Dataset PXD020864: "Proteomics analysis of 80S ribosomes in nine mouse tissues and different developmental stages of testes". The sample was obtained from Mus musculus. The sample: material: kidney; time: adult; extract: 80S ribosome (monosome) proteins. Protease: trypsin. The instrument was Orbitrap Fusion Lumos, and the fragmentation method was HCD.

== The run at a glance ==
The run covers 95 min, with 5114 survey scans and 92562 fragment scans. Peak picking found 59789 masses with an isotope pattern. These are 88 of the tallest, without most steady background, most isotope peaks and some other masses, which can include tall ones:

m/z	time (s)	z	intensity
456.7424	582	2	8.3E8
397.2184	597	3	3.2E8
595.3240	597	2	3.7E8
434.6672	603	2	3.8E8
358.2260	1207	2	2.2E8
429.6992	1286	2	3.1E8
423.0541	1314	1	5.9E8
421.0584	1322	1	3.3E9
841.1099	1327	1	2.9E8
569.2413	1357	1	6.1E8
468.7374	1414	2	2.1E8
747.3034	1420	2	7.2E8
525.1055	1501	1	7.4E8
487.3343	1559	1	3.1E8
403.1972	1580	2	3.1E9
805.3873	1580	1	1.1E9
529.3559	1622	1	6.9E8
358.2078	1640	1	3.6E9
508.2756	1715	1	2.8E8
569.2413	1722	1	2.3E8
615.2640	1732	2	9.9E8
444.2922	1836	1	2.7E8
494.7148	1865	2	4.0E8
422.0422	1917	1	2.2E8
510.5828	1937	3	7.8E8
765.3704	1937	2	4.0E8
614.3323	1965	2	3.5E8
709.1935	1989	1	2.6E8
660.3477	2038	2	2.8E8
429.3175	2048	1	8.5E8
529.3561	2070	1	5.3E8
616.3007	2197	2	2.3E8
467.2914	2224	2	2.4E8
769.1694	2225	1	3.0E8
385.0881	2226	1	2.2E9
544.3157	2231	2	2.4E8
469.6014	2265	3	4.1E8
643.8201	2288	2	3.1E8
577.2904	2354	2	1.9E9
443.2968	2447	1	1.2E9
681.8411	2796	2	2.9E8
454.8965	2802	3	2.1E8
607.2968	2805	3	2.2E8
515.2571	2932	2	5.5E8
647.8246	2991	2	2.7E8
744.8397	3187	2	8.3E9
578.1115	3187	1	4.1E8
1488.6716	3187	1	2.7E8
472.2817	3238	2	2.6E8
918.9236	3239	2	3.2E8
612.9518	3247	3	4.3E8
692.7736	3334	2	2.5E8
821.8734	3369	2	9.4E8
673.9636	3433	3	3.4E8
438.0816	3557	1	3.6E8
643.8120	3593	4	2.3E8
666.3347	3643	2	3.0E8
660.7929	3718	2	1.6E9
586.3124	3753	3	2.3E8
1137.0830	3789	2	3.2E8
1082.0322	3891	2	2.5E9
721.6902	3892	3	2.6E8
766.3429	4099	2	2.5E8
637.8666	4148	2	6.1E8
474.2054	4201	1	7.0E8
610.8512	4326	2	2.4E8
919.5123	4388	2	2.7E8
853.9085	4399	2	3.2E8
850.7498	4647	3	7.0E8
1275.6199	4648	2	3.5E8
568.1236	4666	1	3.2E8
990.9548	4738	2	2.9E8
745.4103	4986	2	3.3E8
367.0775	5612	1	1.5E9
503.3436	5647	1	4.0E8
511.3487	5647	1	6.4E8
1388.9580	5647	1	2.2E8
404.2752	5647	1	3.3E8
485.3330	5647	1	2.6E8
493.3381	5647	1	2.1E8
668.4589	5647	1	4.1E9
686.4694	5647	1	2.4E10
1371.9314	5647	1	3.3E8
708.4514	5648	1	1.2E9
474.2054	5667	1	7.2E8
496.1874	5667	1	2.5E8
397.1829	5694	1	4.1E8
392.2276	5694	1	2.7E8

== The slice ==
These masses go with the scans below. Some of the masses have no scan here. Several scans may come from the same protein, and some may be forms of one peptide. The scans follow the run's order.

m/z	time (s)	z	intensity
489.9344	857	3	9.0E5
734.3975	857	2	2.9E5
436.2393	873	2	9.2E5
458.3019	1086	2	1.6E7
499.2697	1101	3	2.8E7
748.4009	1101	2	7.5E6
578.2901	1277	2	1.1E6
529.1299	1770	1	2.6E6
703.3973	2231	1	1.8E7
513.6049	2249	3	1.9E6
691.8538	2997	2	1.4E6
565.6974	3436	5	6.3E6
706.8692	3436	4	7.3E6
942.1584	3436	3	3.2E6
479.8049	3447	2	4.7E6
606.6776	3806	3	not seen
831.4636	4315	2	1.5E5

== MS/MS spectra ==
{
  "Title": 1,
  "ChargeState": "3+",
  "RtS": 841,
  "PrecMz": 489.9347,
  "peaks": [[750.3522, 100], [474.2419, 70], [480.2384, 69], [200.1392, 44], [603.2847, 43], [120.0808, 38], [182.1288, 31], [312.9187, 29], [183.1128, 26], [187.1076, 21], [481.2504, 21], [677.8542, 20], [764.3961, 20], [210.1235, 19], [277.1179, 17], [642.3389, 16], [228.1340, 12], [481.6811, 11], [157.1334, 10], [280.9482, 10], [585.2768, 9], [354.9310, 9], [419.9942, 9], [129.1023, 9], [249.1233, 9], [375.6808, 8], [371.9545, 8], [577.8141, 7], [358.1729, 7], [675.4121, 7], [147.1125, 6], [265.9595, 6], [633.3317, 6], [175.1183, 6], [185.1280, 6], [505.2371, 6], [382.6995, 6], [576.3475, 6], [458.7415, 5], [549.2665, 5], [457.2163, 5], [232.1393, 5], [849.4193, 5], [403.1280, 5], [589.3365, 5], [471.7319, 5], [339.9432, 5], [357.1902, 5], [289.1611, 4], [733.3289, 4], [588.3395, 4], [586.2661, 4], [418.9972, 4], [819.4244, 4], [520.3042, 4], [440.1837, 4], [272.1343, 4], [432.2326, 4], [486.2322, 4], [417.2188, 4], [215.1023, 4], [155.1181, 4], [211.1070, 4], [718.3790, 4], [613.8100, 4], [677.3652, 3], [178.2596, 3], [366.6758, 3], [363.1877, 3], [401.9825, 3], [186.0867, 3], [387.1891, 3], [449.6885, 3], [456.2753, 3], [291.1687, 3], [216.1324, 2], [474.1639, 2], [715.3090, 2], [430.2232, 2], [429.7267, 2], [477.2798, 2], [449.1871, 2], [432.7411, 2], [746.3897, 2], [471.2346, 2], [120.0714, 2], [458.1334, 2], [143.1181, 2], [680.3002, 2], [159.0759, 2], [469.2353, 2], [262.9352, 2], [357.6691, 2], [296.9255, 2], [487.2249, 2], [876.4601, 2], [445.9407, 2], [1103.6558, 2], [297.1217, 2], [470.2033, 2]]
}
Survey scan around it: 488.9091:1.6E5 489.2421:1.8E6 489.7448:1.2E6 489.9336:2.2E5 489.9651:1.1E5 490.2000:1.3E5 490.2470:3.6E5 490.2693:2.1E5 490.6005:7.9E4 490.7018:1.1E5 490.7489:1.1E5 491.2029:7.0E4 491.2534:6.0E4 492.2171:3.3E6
Possible peptides:
* LAEDGAHVVVSSRK, probability 0.90
Peaks accounted for:
147.1125,y1
477.2798,y4
576.3475,y5
675.4121,y6
456.2753,y8^2
520.3042,y10^2
577.8141,y11^2
642.3389,y12^2
677.8542,y13^2
185.1280,b2
129.1023,y1-18
633.3317,y12-18^2
157.1334,a2
Likely interfering peptide: QVFEGQNR (2+), giving y1 175.1183, b2 228.1340, y2 289.1611, y3 417.2188, y4 474.2419, y5 603.2847, y6 750.3522, y7 849.4193

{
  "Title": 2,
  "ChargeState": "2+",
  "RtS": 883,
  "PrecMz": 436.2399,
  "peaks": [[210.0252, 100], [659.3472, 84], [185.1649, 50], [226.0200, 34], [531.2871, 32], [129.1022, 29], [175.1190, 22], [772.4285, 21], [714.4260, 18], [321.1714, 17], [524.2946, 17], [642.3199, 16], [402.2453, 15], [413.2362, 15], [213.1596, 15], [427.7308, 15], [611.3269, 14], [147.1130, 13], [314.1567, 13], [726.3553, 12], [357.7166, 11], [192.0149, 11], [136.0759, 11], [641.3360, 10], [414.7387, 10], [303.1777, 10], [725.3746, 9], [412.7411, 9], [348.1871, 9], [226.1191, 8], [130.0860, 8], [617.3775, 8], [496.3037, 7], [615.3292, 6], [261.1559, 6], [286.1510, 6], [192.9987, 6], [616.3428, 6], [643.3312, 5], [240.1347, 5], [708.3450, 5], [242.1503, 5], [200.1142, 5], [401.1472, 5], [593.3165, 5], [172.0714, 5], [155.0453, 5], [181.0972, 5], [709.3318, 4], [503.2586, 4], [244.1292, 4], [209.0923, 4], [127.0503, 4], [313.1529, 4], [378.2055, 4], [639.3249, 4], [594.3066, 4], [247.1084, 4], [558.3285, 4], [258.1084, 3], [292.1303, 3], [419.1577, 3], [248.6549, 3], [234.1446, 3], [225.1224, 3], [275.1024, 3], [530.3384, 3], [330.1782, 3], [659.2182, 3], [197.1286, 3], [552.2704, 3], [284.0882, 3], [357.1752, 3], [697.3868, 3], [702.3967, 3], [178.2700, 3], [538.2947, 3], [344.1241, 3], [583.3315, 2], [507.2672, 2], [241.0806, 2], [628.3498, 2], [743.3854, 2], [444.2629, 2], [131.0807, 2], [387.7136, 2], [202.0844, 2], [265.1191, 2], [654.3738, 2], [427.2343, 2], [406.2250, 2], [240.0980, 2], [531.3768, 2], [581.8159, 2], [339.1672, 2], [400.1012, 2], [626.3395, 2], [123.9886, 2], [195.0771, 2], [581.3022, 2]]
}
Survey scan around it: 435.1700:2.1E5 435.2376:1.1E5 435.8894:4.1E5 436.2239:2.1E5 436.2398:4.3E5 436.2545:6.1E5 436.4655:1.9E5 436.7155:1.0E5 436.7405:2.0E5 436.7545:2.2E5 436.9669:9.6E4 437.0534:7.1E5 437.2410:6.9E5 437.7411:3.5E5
Possible peptides:
* (carb)-RNPLSNK, probability 0.85
Peaks accounted for:
147.1130,y1
261.1559,y2
348.1871,y3
558.3285,y5
200.1142,b1
314.1567,b2
524.2946,b4
611.3269,b5
725.3746,b6
129.1022,y1-18
130.0860,y1-17
244.1292,y2-17
330.1782,y3-18
507.2672,b4-17
593.3165,b5-18
708.3450,b6-17
583.3315,a5
427.2343,prec-18^2
427.7308,prec-17^2

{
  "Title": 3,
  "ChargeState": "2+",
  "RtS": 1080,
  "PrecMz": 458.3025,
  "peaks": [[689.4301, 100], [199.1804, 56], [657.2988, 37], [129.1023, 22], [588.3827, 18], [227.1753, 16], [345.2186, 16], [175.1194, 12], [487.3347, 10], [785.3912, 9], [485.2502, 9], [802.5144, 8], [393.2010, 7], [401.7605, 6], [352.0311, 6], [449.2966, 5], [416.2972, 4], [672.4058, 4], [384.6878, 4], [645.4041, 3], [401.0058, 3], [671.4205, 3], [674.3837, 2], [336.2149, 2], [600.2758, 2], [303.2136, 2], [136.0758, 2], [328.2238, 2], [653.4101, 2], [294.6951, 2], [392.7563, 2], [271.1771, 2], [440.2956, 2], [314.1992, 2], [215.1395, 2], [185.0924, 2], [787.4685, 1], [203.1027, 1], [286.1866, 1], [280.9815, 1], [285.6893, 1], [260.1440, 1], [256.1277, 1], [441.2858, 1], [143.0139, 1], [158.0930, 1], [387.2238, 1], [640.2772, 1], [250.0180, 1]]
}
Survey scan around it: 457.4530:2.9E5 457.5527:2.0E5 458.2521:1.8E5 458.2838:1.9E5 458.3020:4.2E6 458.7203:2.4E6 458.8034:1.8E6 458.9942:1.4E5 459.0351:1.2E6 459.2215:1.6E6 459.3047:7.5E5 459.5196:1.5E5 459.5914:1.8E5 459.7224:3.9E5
Possible peptides:
* LITTALKR, probability 0.99
Peaks accounted for:
175.1194,y1
303.2136,y2
416.2972,y3
487.3347,y4
588.3827,y5
294.6951,y5^2
689.4301,y6
345.2186,y6^2
802.5144,y7
401.7605,y7^2
227.1753,b2
328.2238,b3
158.0930,y1-17
286.1866,y2-17
285.6893,y5-18^2
671.4205,y6-18
672.4058,y6-17
336.2149,y6-18^2
392.7563,y7-18^2
199.1804,a2
449.2966,prec-18^2
185.0924,int TT-18
203.1027,int TT
215.1395,int IT
387.2238,int ITTA
Likely interfering peptide: MKGDYFR (2+), giving b2 260.1440, y3 485.2502, y4 600.2758, y5 657.2988, y6 785.3912

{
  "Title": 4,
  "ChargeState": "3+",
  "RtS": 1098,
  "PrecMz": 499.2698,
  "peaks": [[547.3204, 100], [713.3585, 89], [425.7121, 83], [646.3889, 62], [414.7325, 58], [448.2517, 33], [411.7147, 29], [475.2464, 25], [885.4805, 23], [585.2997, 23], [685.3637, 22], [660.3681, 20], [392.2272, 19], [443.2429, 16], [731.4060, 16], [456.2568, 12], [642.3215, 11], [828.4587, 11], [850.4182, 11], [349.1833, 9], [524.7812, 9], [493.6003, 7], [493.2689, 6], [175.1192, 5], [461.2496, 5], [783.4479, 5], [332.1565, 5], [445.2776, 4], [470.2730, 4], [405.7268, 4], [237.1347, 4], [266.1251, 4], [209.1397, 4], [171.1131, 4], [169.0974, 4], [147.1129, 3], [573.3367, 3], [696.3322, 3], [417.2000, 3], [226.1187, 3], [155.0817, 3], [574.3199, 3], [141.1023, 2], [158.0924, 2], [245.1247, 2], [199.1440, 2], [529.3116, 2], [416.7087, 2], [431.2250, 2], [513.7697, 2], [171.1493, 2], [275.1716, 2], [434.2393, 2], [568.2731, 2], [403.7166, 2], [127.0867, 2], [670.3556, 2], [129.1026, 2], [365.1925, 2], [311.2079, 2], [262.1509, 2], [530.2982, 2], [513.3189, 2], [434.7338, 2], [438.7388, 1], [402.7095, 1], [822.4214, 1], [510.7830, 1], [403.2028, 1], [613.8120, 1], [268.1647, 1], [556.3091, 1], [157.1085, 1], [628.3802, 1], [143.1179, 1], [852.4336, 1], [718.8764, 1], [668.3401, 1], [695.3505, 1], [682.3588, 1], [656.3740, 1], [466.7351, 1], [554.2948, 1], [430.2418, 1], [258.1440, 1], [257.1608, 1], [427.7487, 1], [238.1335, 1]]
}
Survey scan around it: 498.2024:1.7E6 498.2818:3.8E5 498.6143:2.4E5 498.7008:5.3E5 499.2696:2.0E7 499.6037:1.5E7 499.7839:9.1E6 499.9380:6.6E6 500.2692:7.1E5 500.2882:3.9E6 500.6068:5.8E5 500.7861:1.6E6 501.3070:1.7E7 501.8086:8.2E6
Possible peptides:
* RLAEDGAHVVVSSR, probability 0.99
Peaks accounted for:
175.1192,y1
262.1509,y2
349.1833,y3
448.2517,y4
547.3204,y5
646.3889,y6
783.4479,y7
392.2272,y7^2
427.7487,y8^2
456.2568,y9^2
513.7697,y10^2
613.8120,y12^2
670.3556,y13^2
470.2730,b4
585.2997,b5
642.3215,b6
713.3585,b7
850.4182,b8
425.7121,b8^2
475.2464,b9^2
524.7812,b10^2
574.3199,b11^2
157.1085,y1-18
158.0924,y1-17
245.1247,y2-17
332.1565,y3-17
430.2418,y4-18
431.2250,y4-17
529.3116,y5-18
530.2982,y5-17
628.3802,y6-18
127.0867,b2-17^2
568.2731,b5-17
695.3505,b7-18
696.3322,b7-17
416.7087,b8-18^2
417.2000,b8-17^2
466.7351,b9-17^2
685.3637,a7
822.4214,a8
493.2689,prec-18^3
493.6003,prec-17^3
171.1493,int VV-28
199.1440,int VV
209.1397,int HV-28
237.1347,int HV
266.1251,int GAH
365.1925,int GAHV
Likely interfering peptide: IGPASQGLQK (2+), giving y1 147.1129, b2 171.1131, b3 268.1647, y2 275.1716, y4 445.2776, b6 554.2948, y5 573.3367, y6 660.3681, y7 731.4060, y8 828.4587, y9 885.4805

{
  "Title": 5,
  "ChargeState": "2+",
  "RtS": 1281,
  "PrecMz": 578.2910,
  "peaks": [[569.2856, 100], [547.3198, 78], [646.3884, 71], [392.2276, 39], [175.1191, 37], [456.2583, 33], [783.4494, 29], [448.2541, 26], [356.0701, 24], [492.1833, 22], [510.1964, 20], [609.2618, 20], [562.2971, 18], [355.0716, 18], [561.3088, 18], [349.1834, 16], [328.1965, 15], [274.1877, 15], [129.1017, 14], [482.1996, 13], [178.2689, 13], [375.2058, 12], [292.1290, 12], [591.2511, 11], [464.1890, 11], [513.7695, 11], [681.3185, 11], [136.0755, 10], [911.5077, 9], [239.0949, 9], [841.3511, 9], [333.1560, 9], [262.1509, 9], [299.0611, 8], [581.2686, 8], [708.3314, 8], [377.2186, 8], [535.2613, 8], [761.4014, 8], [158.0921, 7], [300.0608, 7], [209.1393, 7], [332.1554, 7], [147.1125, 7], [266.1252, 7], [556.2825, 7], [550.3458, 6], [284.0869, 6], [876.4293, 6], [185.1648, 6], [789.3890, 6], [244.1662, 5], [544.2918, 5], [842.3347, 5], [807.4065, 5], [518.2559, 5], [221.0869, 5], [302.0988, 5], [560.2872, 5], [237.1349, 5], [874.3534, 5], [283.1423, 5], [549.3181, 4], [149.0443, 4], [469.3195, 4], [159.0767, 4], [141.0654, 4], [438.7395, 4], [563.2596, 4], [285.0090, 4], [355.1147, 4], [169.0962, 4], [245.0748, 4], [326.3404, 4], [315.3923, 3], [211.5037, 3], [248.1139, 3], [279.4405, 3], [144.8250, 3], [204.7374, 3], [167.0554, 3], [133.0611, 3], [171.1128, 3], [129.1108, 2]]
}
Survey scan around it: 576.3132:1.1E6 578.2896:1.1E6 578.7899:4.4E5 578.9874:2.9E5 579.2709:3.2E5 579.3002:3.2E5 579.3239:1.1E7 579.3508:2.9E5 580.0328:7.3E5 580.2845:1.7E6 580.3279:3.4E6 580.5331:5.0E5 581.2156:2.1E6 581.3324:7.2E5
Against scan 4, this peptide measures about 340.22 Da lighter. The peaks in common include that scan's y3, y4, y5, y6, y7, y7^2, y9^2 and y10^2. Shifted by that mass: scan 4's b5 to 245.0748 (b2 here), b6 to 302.0988 (b3 here), b8 to 510.1964 (b5 here).
Possible peptides:
* EDGAHVVVSSR, probability 0.99
Peaks accounted for:
175.1191,y1
262.1509,y2
349.1834,y3
448.2541,y4
547.3198,y5
646.3884,y6
783.4494,y7
392.2276,y7^2
911.5077,y9
456.2583,y9^2
513.7695,y10^2
245.0748,b2
302.0988,b3
510.1964,b5
609.2618,b6
708.3314,b7
807.4065,b8
158.0921,y1-17
332.1554,y3-17
284.0869,b3-18
492.1833,b5-18
591.2511,b6-18
789.3890,b8-18
876.4293,b9-18
482.1996,a5
581.2686,a6
569.2856,prec-18^2
209.1393,int HV-28
237.1349,int HV
266.1252,int GAH

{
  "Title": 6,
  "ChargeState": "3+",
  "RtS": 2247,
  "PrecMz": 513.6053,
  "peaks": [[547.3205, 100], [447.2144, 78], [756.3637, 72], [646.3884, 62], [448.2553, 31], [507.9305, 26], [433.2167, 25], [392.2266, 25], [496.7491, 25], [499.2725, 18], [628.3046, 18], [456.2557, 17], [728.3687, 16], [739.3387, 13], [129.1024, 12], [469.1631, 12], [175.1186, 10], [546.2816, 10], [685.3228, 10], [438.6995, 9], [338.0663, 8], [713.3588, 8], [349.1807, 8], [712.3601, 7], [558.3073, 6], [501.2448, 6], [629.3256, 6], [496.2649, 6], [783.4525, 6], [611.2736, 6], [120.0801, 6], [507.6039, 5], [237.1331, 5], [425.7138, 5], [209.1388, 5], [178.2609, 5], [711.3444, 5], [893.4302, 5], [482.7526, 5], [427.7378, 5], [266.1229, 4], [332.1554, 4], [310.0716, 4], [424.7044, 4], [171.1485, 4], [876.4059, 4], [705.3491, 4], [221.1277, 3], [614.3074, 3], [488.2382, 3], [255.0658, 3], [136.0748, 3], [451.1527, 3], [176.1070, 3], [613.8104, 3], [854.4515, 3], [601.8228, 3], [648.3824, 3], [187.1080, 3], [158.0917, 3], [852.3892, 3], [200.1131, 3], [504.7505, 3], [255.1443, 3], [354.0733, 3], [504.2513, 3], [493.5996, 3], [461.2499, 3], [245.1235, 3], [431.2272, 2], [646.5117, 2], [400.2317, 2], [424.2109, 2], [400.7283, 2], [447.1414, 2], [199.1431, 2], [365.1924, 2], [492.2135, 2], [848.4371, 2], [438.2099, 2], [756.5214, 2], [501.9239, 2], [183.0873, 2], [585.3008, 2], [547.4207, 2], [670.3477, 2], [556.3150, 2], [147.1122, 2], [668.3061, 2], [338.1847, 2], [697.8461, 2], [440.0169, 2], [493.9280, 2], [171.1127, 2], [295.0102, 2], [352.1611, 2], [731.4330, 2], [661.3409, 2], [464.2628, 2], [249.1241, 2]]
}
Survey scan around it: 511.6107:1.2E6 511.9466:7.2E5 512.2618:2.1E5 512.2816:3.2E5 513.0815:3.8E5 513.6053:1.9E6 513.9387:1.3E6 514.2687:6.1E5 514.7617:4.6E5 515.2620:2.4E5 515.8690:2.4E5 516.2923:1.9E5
Compared with scan 4, the neutral mass is about 43.01 Da heavier. Shared peaks include scan 4's y4, y5, y6, y7, y7^2, y9^2, y12^2 and y13^2. Shifted by that mass, divided by the ion's charge: that scan's b5 to 628.3046, b6 to 685.3228, b7 to 756.3637, b8 to 893.4302, b8^2 to 447.2144.
Possible peptides:
* (carb)-RLAEDGAHVVVSSR, probability 0.85
Peaks accounted for:
175.1186,y1
349.1807,y3
448.2553,y4
547.3205,y5
646.3884,y6
783.4525,y7
392.2266,y7^2
456.2557,y9^2
613.8104,y12^2
670.3477,y13^2
200.1131,b1
628.3046,b5
685.3228,b6
756.3637,b7
893.4302,b8
447.2144,b8^2
496.7491,b9^2
546.2816,b10^2
158.0917,y1-17
245.1235,y2-17
332.1554,y3-17
431.2272,y4-17
661.3409,y13-18^2
611.2736,b5-17
668.3061,b6-17
739.3387,b7-17
876.4059,b8-17
438.2099,b8-18^2
438.6995,b8-17^2
488.2382,b9-17^2
728.3687,a7
507.6039,prec-18^3
507.9305,prec-17^3
171.1485,int VV-28
187.1080,int VS
199.1431,int VV
209.1388,int HV-28
237.1331,int HV
266.1229,int GAH
365.1924,int GAHV
614.3074,y12^2 isotope

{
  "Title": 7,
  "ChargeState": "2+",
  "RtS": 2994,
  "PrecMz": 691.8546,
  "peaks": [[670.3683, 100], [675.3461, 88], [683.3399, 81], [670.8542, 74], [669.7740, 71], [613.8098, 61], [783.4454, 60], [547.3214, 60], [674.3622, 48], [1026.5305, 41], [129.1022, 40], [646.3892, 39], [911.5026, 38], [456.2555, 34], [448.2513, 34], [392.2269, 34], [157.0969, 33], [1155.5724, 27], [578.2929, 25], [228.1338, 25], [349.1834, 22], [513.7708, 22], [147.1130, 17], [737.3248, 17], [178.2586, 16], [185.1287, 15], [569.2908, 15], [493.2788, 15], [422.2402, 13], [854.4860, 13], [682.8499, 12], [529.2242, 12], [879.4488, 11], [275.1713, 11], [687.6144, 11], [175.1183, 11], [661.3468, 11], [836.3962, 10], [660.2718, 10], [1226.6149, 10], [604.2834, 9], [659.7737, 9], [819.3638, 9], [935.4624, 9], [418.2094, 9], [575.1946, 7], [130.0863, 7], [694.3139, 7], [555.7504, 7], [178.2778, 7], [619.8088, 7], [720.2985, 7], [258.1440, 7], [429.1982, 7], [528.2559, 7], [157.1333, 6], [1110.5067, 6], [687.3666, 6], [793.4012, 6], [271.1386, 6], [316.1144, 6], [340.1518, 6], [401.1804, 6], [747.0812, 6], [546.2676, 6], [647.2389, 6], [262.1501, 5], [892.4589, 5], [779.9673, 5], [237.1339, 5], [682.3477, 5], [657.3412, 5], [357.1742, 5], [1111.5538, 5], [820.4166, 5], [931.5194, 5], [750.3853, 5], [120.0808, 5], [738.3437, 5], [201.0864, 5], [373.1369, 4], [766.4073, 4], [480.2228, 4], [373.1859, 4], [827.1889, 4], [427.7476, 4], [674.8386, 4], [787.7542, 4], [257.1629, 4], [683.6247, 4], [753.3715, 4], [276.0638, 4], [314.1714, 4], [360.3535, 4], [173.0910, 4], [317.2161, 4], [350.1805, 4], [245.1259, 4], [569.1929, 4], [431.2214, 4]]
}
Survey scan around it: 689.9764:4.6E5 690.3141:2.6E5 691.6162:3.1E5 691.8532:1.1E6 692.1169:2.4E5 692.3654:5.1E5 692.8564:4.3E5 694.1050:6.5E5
Relative to scan 6, the neutral mass is about 156.10 Da lighter. The peaks in common include that scan's y3, y4, y5, y6, y7, y7^2, y9^2 and y12^2. Moved by the same mass: that scan's b6 to 529.2242 (b5 here), b8 to 737.3248 (b7 here).
Possible peptides:
* (carb)-LAEDGAHVVVSSR, probability 0.80
Peaks accounted for:
175.1183,y1
262.1501,y2
349.1834,y3
448.2513,y4
547.3214,y5
646.3892,y6
783.4454,y7
392.2269,y7^2
854.4860,y8
427.7476,y8^2
911.5026,y9
456.2555,y9^2
1026.5305,y10
513.7708,y10^2
1155.5724,y11
578.2929,y11^2
1226.6149,y12
613.8098,y12^2
157.0969,b1
228.1338,b2
357.1742,b3
529.2242,b5
737.3248,b7
836.3962,b8
935.4624,b9
245.1259,y2-17
431.2214,y4-17
569.2908,y11-18^2
129.1022,a1
682.8499,prec-18^2
683.3399,prec-17^2
173.0910,int AE-28
201.0864,int AE
237.1339,int HV
316.1144,int AED
373.1369,int AEDG

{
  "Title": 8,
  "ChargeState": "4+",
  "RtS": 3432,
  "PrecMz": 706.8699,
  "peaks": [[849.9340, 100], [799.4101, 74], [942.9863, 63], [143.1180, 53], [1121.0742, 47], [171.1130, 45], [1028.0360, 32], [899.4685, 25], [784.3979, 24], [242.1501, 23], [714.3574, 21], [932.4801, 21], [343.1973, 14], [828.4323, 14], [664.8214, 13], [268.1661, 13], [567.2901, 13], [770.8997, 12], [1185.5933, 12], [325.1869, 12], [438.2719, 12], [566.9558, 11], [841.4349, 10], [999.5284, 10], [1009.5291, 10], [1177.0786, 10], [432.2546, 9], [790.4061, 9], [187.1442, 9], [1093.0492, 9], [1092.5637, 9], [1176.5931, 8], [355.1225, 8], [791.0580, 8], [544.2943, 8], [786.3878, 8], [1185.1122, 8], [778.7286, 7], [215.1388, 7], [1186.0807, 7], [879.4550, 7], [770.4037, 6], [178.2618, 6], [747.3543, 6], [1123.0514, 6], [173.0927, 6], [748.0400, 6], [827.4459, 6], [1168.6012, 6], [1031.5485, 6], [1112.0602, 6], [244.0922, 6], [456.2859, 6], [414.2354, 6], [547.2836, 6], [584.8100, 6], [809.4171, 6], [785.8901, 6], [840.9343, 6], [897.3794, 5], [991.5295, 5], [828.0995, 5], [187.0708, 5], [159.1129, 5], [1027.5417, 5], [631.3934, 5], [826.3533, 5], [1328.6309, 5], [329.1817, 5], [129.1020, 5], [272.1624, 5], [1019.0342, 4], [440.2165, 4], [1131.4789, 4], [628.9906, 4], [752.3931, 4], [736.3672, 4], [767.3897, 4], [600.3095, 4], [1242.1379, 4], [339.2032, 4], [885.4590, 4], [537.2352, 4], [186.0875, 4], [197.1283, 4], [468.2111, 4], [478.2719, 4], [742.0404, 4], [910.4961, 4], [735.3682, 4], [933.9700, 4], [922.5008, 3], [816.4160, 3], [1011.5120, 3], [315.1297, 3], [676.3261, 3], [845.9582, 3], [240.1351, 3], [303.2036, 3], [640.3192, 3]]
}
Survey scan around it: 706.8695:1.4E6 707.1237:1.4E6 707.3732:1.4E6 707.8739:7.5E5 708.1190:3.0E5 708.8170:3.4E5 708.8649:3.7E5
Possible peptides:
* AVATLQGEGLSVTGIVC(cam)HVGKAEDREK, probability 0.99
Peaks accounted for:
432.2546,y3
547.2836,y4
676.3261,y5
747.3543,y6
932.4801,y8
1031.5485,y9
1168.6012,y10
584.8100,y10^2
1328.6309,y11
664.8214,y11^2
714.3574,y12^2
770.8997,y13^2
799.4101,y14^2
849.9340,y15^2
566.9558,y15^3
899.4685,y16^2
942.9863,y17^2
628.9906,y17^3
999.5284,y18^2
1028.0360,y19^2
1092.5637,y20^2
1121.0742,y21^2
1185.1122,y22^2
790.4061,y22^3
828.0995,y23^3
885.4590,y25^3
171.1130,b2
242.1501,b3
343.1973,b4
456.2859,b5
770.4037,b8
1027.5417,b11
129.1020,y1-18
840.9343,y15-18^2
933.9700,y17-18^2
1019.0342,y19-18^2
1112.0602,y21-18^2
1176.5931,y22-17^2
325.1869,b4-18
438.2719,b5-18
752.3931,b8-18
809.4171,b9-18
922.5008,b10-18
1009.5291,b11-18
143.1180,a2
173.0927,int AT
186.0875,int QG
187.0708,int GE
187.1442,int TL-28
197.1283,int TL-18
215.1388,int TL
244.0922,int GEG
272.1624,int VAT
315.1297,int QGE
329.1817,int KAE
414.2354,int ATLQ
567.2901,y15^3 isotope
828.4323,y23^3 isotope
841.4349,y15-18^2 isotope

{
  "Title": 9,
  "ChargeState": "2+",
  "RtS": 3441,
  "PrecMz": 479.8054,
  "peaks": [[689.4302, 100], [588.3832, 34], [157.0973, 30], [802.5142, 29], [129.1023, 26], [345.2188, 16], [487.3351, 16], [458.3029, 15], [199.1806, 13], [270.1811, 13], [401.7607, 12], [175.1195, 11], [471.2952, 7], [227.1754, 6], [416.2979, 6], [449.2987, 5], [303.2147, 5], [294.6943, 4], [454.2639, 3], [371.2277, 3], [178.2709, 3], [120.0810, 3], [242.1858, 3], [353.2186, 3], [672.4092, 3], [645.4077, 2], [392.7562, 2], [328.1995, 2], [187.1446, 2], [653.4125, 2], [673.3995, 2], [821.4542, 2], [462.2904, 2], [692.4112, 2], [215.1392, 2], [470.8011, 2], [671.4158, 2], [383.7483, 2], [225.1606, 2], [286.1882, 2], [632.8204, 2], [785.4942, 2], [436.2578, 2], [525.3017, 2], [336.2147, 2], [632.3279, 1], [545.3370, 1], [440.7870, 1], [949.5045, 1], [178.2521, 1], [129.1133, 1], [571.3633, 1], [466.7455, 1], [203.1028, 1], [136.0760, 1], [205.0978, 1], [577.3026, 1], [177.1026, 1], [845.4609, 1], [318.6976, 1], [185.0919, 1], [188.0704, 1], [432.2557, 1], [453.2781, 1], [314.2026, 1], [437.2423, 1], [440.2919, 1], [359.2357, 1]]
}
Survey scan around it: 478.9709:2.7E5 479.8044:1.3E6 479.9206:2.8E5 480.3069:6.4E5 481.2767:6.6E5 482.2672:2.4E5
Relative to scan 3, this peptide measures about 43.01 Da heavier. Shared peaks include that scan's y3, y4, y5, y5^2, y6, y6^2, y7 and y7^2. Moved by the same mass: that scan's b2 to 270.1811, b3 to 371.2277.
Possible peptides:
* (carb)-LITTALKR, probability 0.85
Peaks accounted for:
175.1195,y1
303.2147,y2
416.2979,y3
487.3351,y4
588.3832,y5
294.6943,y5^2
689.4302,y6
345.2188,y6^2
802.5142,y7
401.7607,y7^2
157.0973,b1
270.1811,b2
371.2277,b3
286.1882,y2-17
671.4158,y6-18
672.4092,y6-17
336.2147,y6-18^2
785.4942,y7-17
353.2186,b3-18
454.2639,b4-18
525.3017,b5-18
383.7483,b7-18^2
129.1023,a1
242.1858,a2
470.8011,prec-18^2
471.2952,prec-17^2
185.0919,int TT-18
187.1446,int IT-28
203.1028,int TT
215.1392,int IT
129.1133,immonium R

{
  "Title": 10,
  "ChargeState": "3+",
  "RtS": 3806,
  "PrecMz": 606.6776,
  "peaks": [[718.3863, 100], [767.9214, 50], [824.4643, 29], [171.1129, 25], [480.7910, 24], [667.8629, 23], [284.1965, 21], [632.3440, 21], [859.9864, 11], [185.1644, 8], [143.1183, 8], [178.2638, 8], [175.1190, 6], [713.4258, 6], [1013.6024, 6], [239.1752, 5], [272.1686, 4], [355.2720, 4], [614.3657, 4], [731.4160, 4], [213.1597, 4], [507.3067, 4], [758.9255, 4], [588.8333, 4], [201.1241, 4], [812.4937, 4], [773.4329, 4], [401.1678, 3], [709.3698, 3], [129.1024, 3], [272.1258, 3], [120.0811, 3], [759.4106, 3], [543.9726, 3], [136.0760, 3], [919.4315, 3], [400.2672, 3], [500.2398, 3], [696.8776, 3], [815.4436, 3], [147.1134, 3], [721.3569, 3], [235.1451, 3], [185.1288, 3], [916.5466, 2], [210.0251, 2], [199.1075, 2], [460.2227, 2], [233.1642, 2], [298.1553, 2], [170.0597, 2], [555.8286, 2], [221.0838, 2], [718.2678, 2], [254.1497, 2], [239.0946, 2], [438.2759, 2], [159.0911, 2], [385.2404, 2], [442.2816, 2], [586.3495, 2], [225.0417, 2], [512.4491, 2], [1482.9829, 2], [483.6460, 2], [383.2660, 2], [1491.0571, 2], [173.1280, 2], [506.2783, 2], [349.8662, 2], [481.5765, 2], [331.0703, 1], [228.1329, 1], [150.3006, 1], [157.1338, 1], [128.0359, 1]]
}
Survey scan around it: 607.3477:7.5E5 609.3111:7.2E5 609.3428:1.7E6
Possible peptides:
* VALVTASTDGIGFAIARR, probability 0.99
Peaks accounted for:
175.1190,y1
480.7910,y9^2
588.8333,y11^2
632.3440,y12^2
667.8629,y13^2
718.3863,y14^2
767.9214,y15^2
824.4643,y16^2
859.9864,y17^2
171.1129,b2
284.1965,b3
383.2660,b4
759.4106,y15-17^2
143.1183,a2
355.2720,a4
157.1338,int AL-28
173.1280,int VT-28
185.1288,int AL
185.1644,int LV-28
201.1241,int VT
213.1597,int LV
228.1329,int GIG
120.0811,immonium F

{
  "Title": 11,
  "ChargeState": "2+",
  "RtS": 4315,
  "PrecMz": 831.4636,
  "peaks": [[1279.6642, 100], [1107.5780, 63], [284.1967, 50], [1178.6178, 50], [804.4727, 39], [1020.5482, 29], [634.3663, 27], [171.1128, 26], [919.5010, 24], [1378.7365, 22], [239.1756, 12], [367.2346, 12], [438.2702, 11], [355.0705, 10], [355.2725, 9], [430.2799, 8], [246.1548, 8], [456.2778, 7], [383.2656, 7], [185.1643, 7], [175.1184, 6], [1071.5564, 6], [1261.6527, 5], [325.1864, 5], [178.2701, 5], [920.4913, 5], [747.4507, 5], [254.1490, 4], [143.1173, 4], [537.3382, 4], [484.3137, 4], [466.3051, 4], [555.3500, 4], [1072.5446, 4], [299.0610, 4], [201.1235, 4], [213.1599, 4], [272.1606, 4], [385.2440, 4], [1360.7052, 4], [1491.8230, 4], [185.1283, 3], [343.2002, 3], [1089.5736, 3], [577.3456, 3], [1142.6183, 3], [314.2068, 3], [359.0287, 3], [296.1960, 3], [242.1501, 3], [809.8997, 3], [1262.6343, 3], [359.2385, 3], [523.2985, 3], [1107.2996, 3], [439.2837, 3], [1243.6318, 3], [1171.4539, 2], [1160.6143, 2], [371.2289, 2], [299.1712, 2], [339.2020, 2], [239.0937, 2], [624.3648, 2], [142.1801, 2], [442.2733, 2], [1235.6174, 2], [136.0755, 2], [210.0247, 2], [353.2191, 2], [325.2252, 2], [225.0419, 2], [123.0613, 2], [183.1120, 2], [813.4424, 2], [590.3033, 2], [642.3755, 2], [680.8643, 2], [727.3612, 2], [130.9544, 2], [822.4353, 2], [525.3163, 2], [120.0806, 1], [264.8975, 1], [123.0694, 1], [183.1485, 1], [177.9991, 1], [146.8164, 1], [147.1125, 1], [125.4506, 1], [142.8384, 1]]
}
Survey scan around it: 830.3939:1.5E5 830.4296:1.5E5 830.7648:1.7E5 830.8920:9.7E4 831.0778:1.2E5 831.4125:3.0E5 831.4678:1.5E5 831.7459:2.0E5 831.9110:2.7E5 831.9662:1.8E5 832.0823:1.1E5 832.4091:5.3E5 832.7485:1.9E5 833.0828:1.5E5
Against scan 10, this peptide measures about 156.10 Da lighter. Recurring here: that scan's b2, b3, b4 and y1.
Possible peptides:
* VALVTASTDGIGFAIAR, probability 0.99
Peaks accounted for:
175.1184,y1
246.1548,y2
359.2385,y3
430.2799,y4
577.3456,y5
634.3663,y6
747.4507,y7
804.4727,y8
919.5010,y9
1020.5482,y10
1107.5780,y11
1178.6178,y12
1279.6642,y13
1378.7365,y14
1491.8230,y15
171.1128,b2
284.1967,b3
383.2656,b4
484.3137,b5
555.3500,b6
642.3755,b7
1089.5736,y11-18
1160.6143,y12-18
1261.6527,y13-18
1262.6343,y13-17
680.8643,y14-18^2
466.3051,b5-18
537.3382,b6-18
143.1173,a2
355.2725,a4
183.1120,int VT-18
185.1283,int AL
185.1643,int LV-28
201.1235,int VT
213.1599,int LV
254.1490,int VTA-18
272.1606,int VTA
296.1960,int LVT-18
314.2068,int LVT
385.2440,int ALVT
120.0806,immonium F

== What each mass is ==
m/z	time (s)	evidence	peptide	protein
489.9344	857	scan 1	LAEDGAHVVVSSRK	Dhrs4
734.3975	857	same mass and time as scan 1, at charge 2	LAEDGAHVVVSSRK	Dhrs4
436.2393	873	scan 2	(carb)-RNPLSNK	Dhrs4
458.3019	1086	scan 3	LITTALKR	Dhrs4
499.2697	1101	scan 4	RLAEDGAHVVVSSR	Dhrs4
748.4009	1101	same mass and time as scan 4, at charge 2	RLAEDGAHVVVSSR	Dhrs4
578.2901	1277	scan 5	EDGAHVVVSSR	Dhrs4
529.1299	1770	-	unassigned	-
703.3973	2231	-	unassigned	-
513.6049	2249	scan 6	(carb)-RLAEDGAHVVVSSR	Dhrs4
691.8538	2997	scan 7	(carb)-LAEDGAHVVVSSR (uncertain)	Dhrs4, if the peptide is right
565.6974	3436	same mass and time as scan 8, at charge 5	AVATLQGEGLSVTGIVC(cam)HVGKAEDREK	Dhrs4
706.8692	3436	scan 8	AVATLQGEGLSVTGIVC(cam)HVGKAEDREK	Dhrs4
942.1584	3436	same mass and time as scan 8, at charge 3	AVATLQGEGLSVTGIVC(cam)HVGKAEDREK	Dhrs4
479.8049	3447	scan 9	(carb)-LITTALKR	Dhrs4
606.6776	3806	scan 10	VALVTASTDGIGFAIARR	Dhrs4
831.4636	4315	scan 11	VALVTASTDGIGFAIAR	Dhrs4

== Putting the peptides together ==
- Scans 1, 2, 3, 4, 5, 6, 8, 9, 10 and 11: 8 peptides of Dehydrogenase/reductase SDR family member 4 (Dhrs4, Q99LB2). These scans cover residues 28-66 and 73-107 of its 279 residues. Scan 7 may belong here too.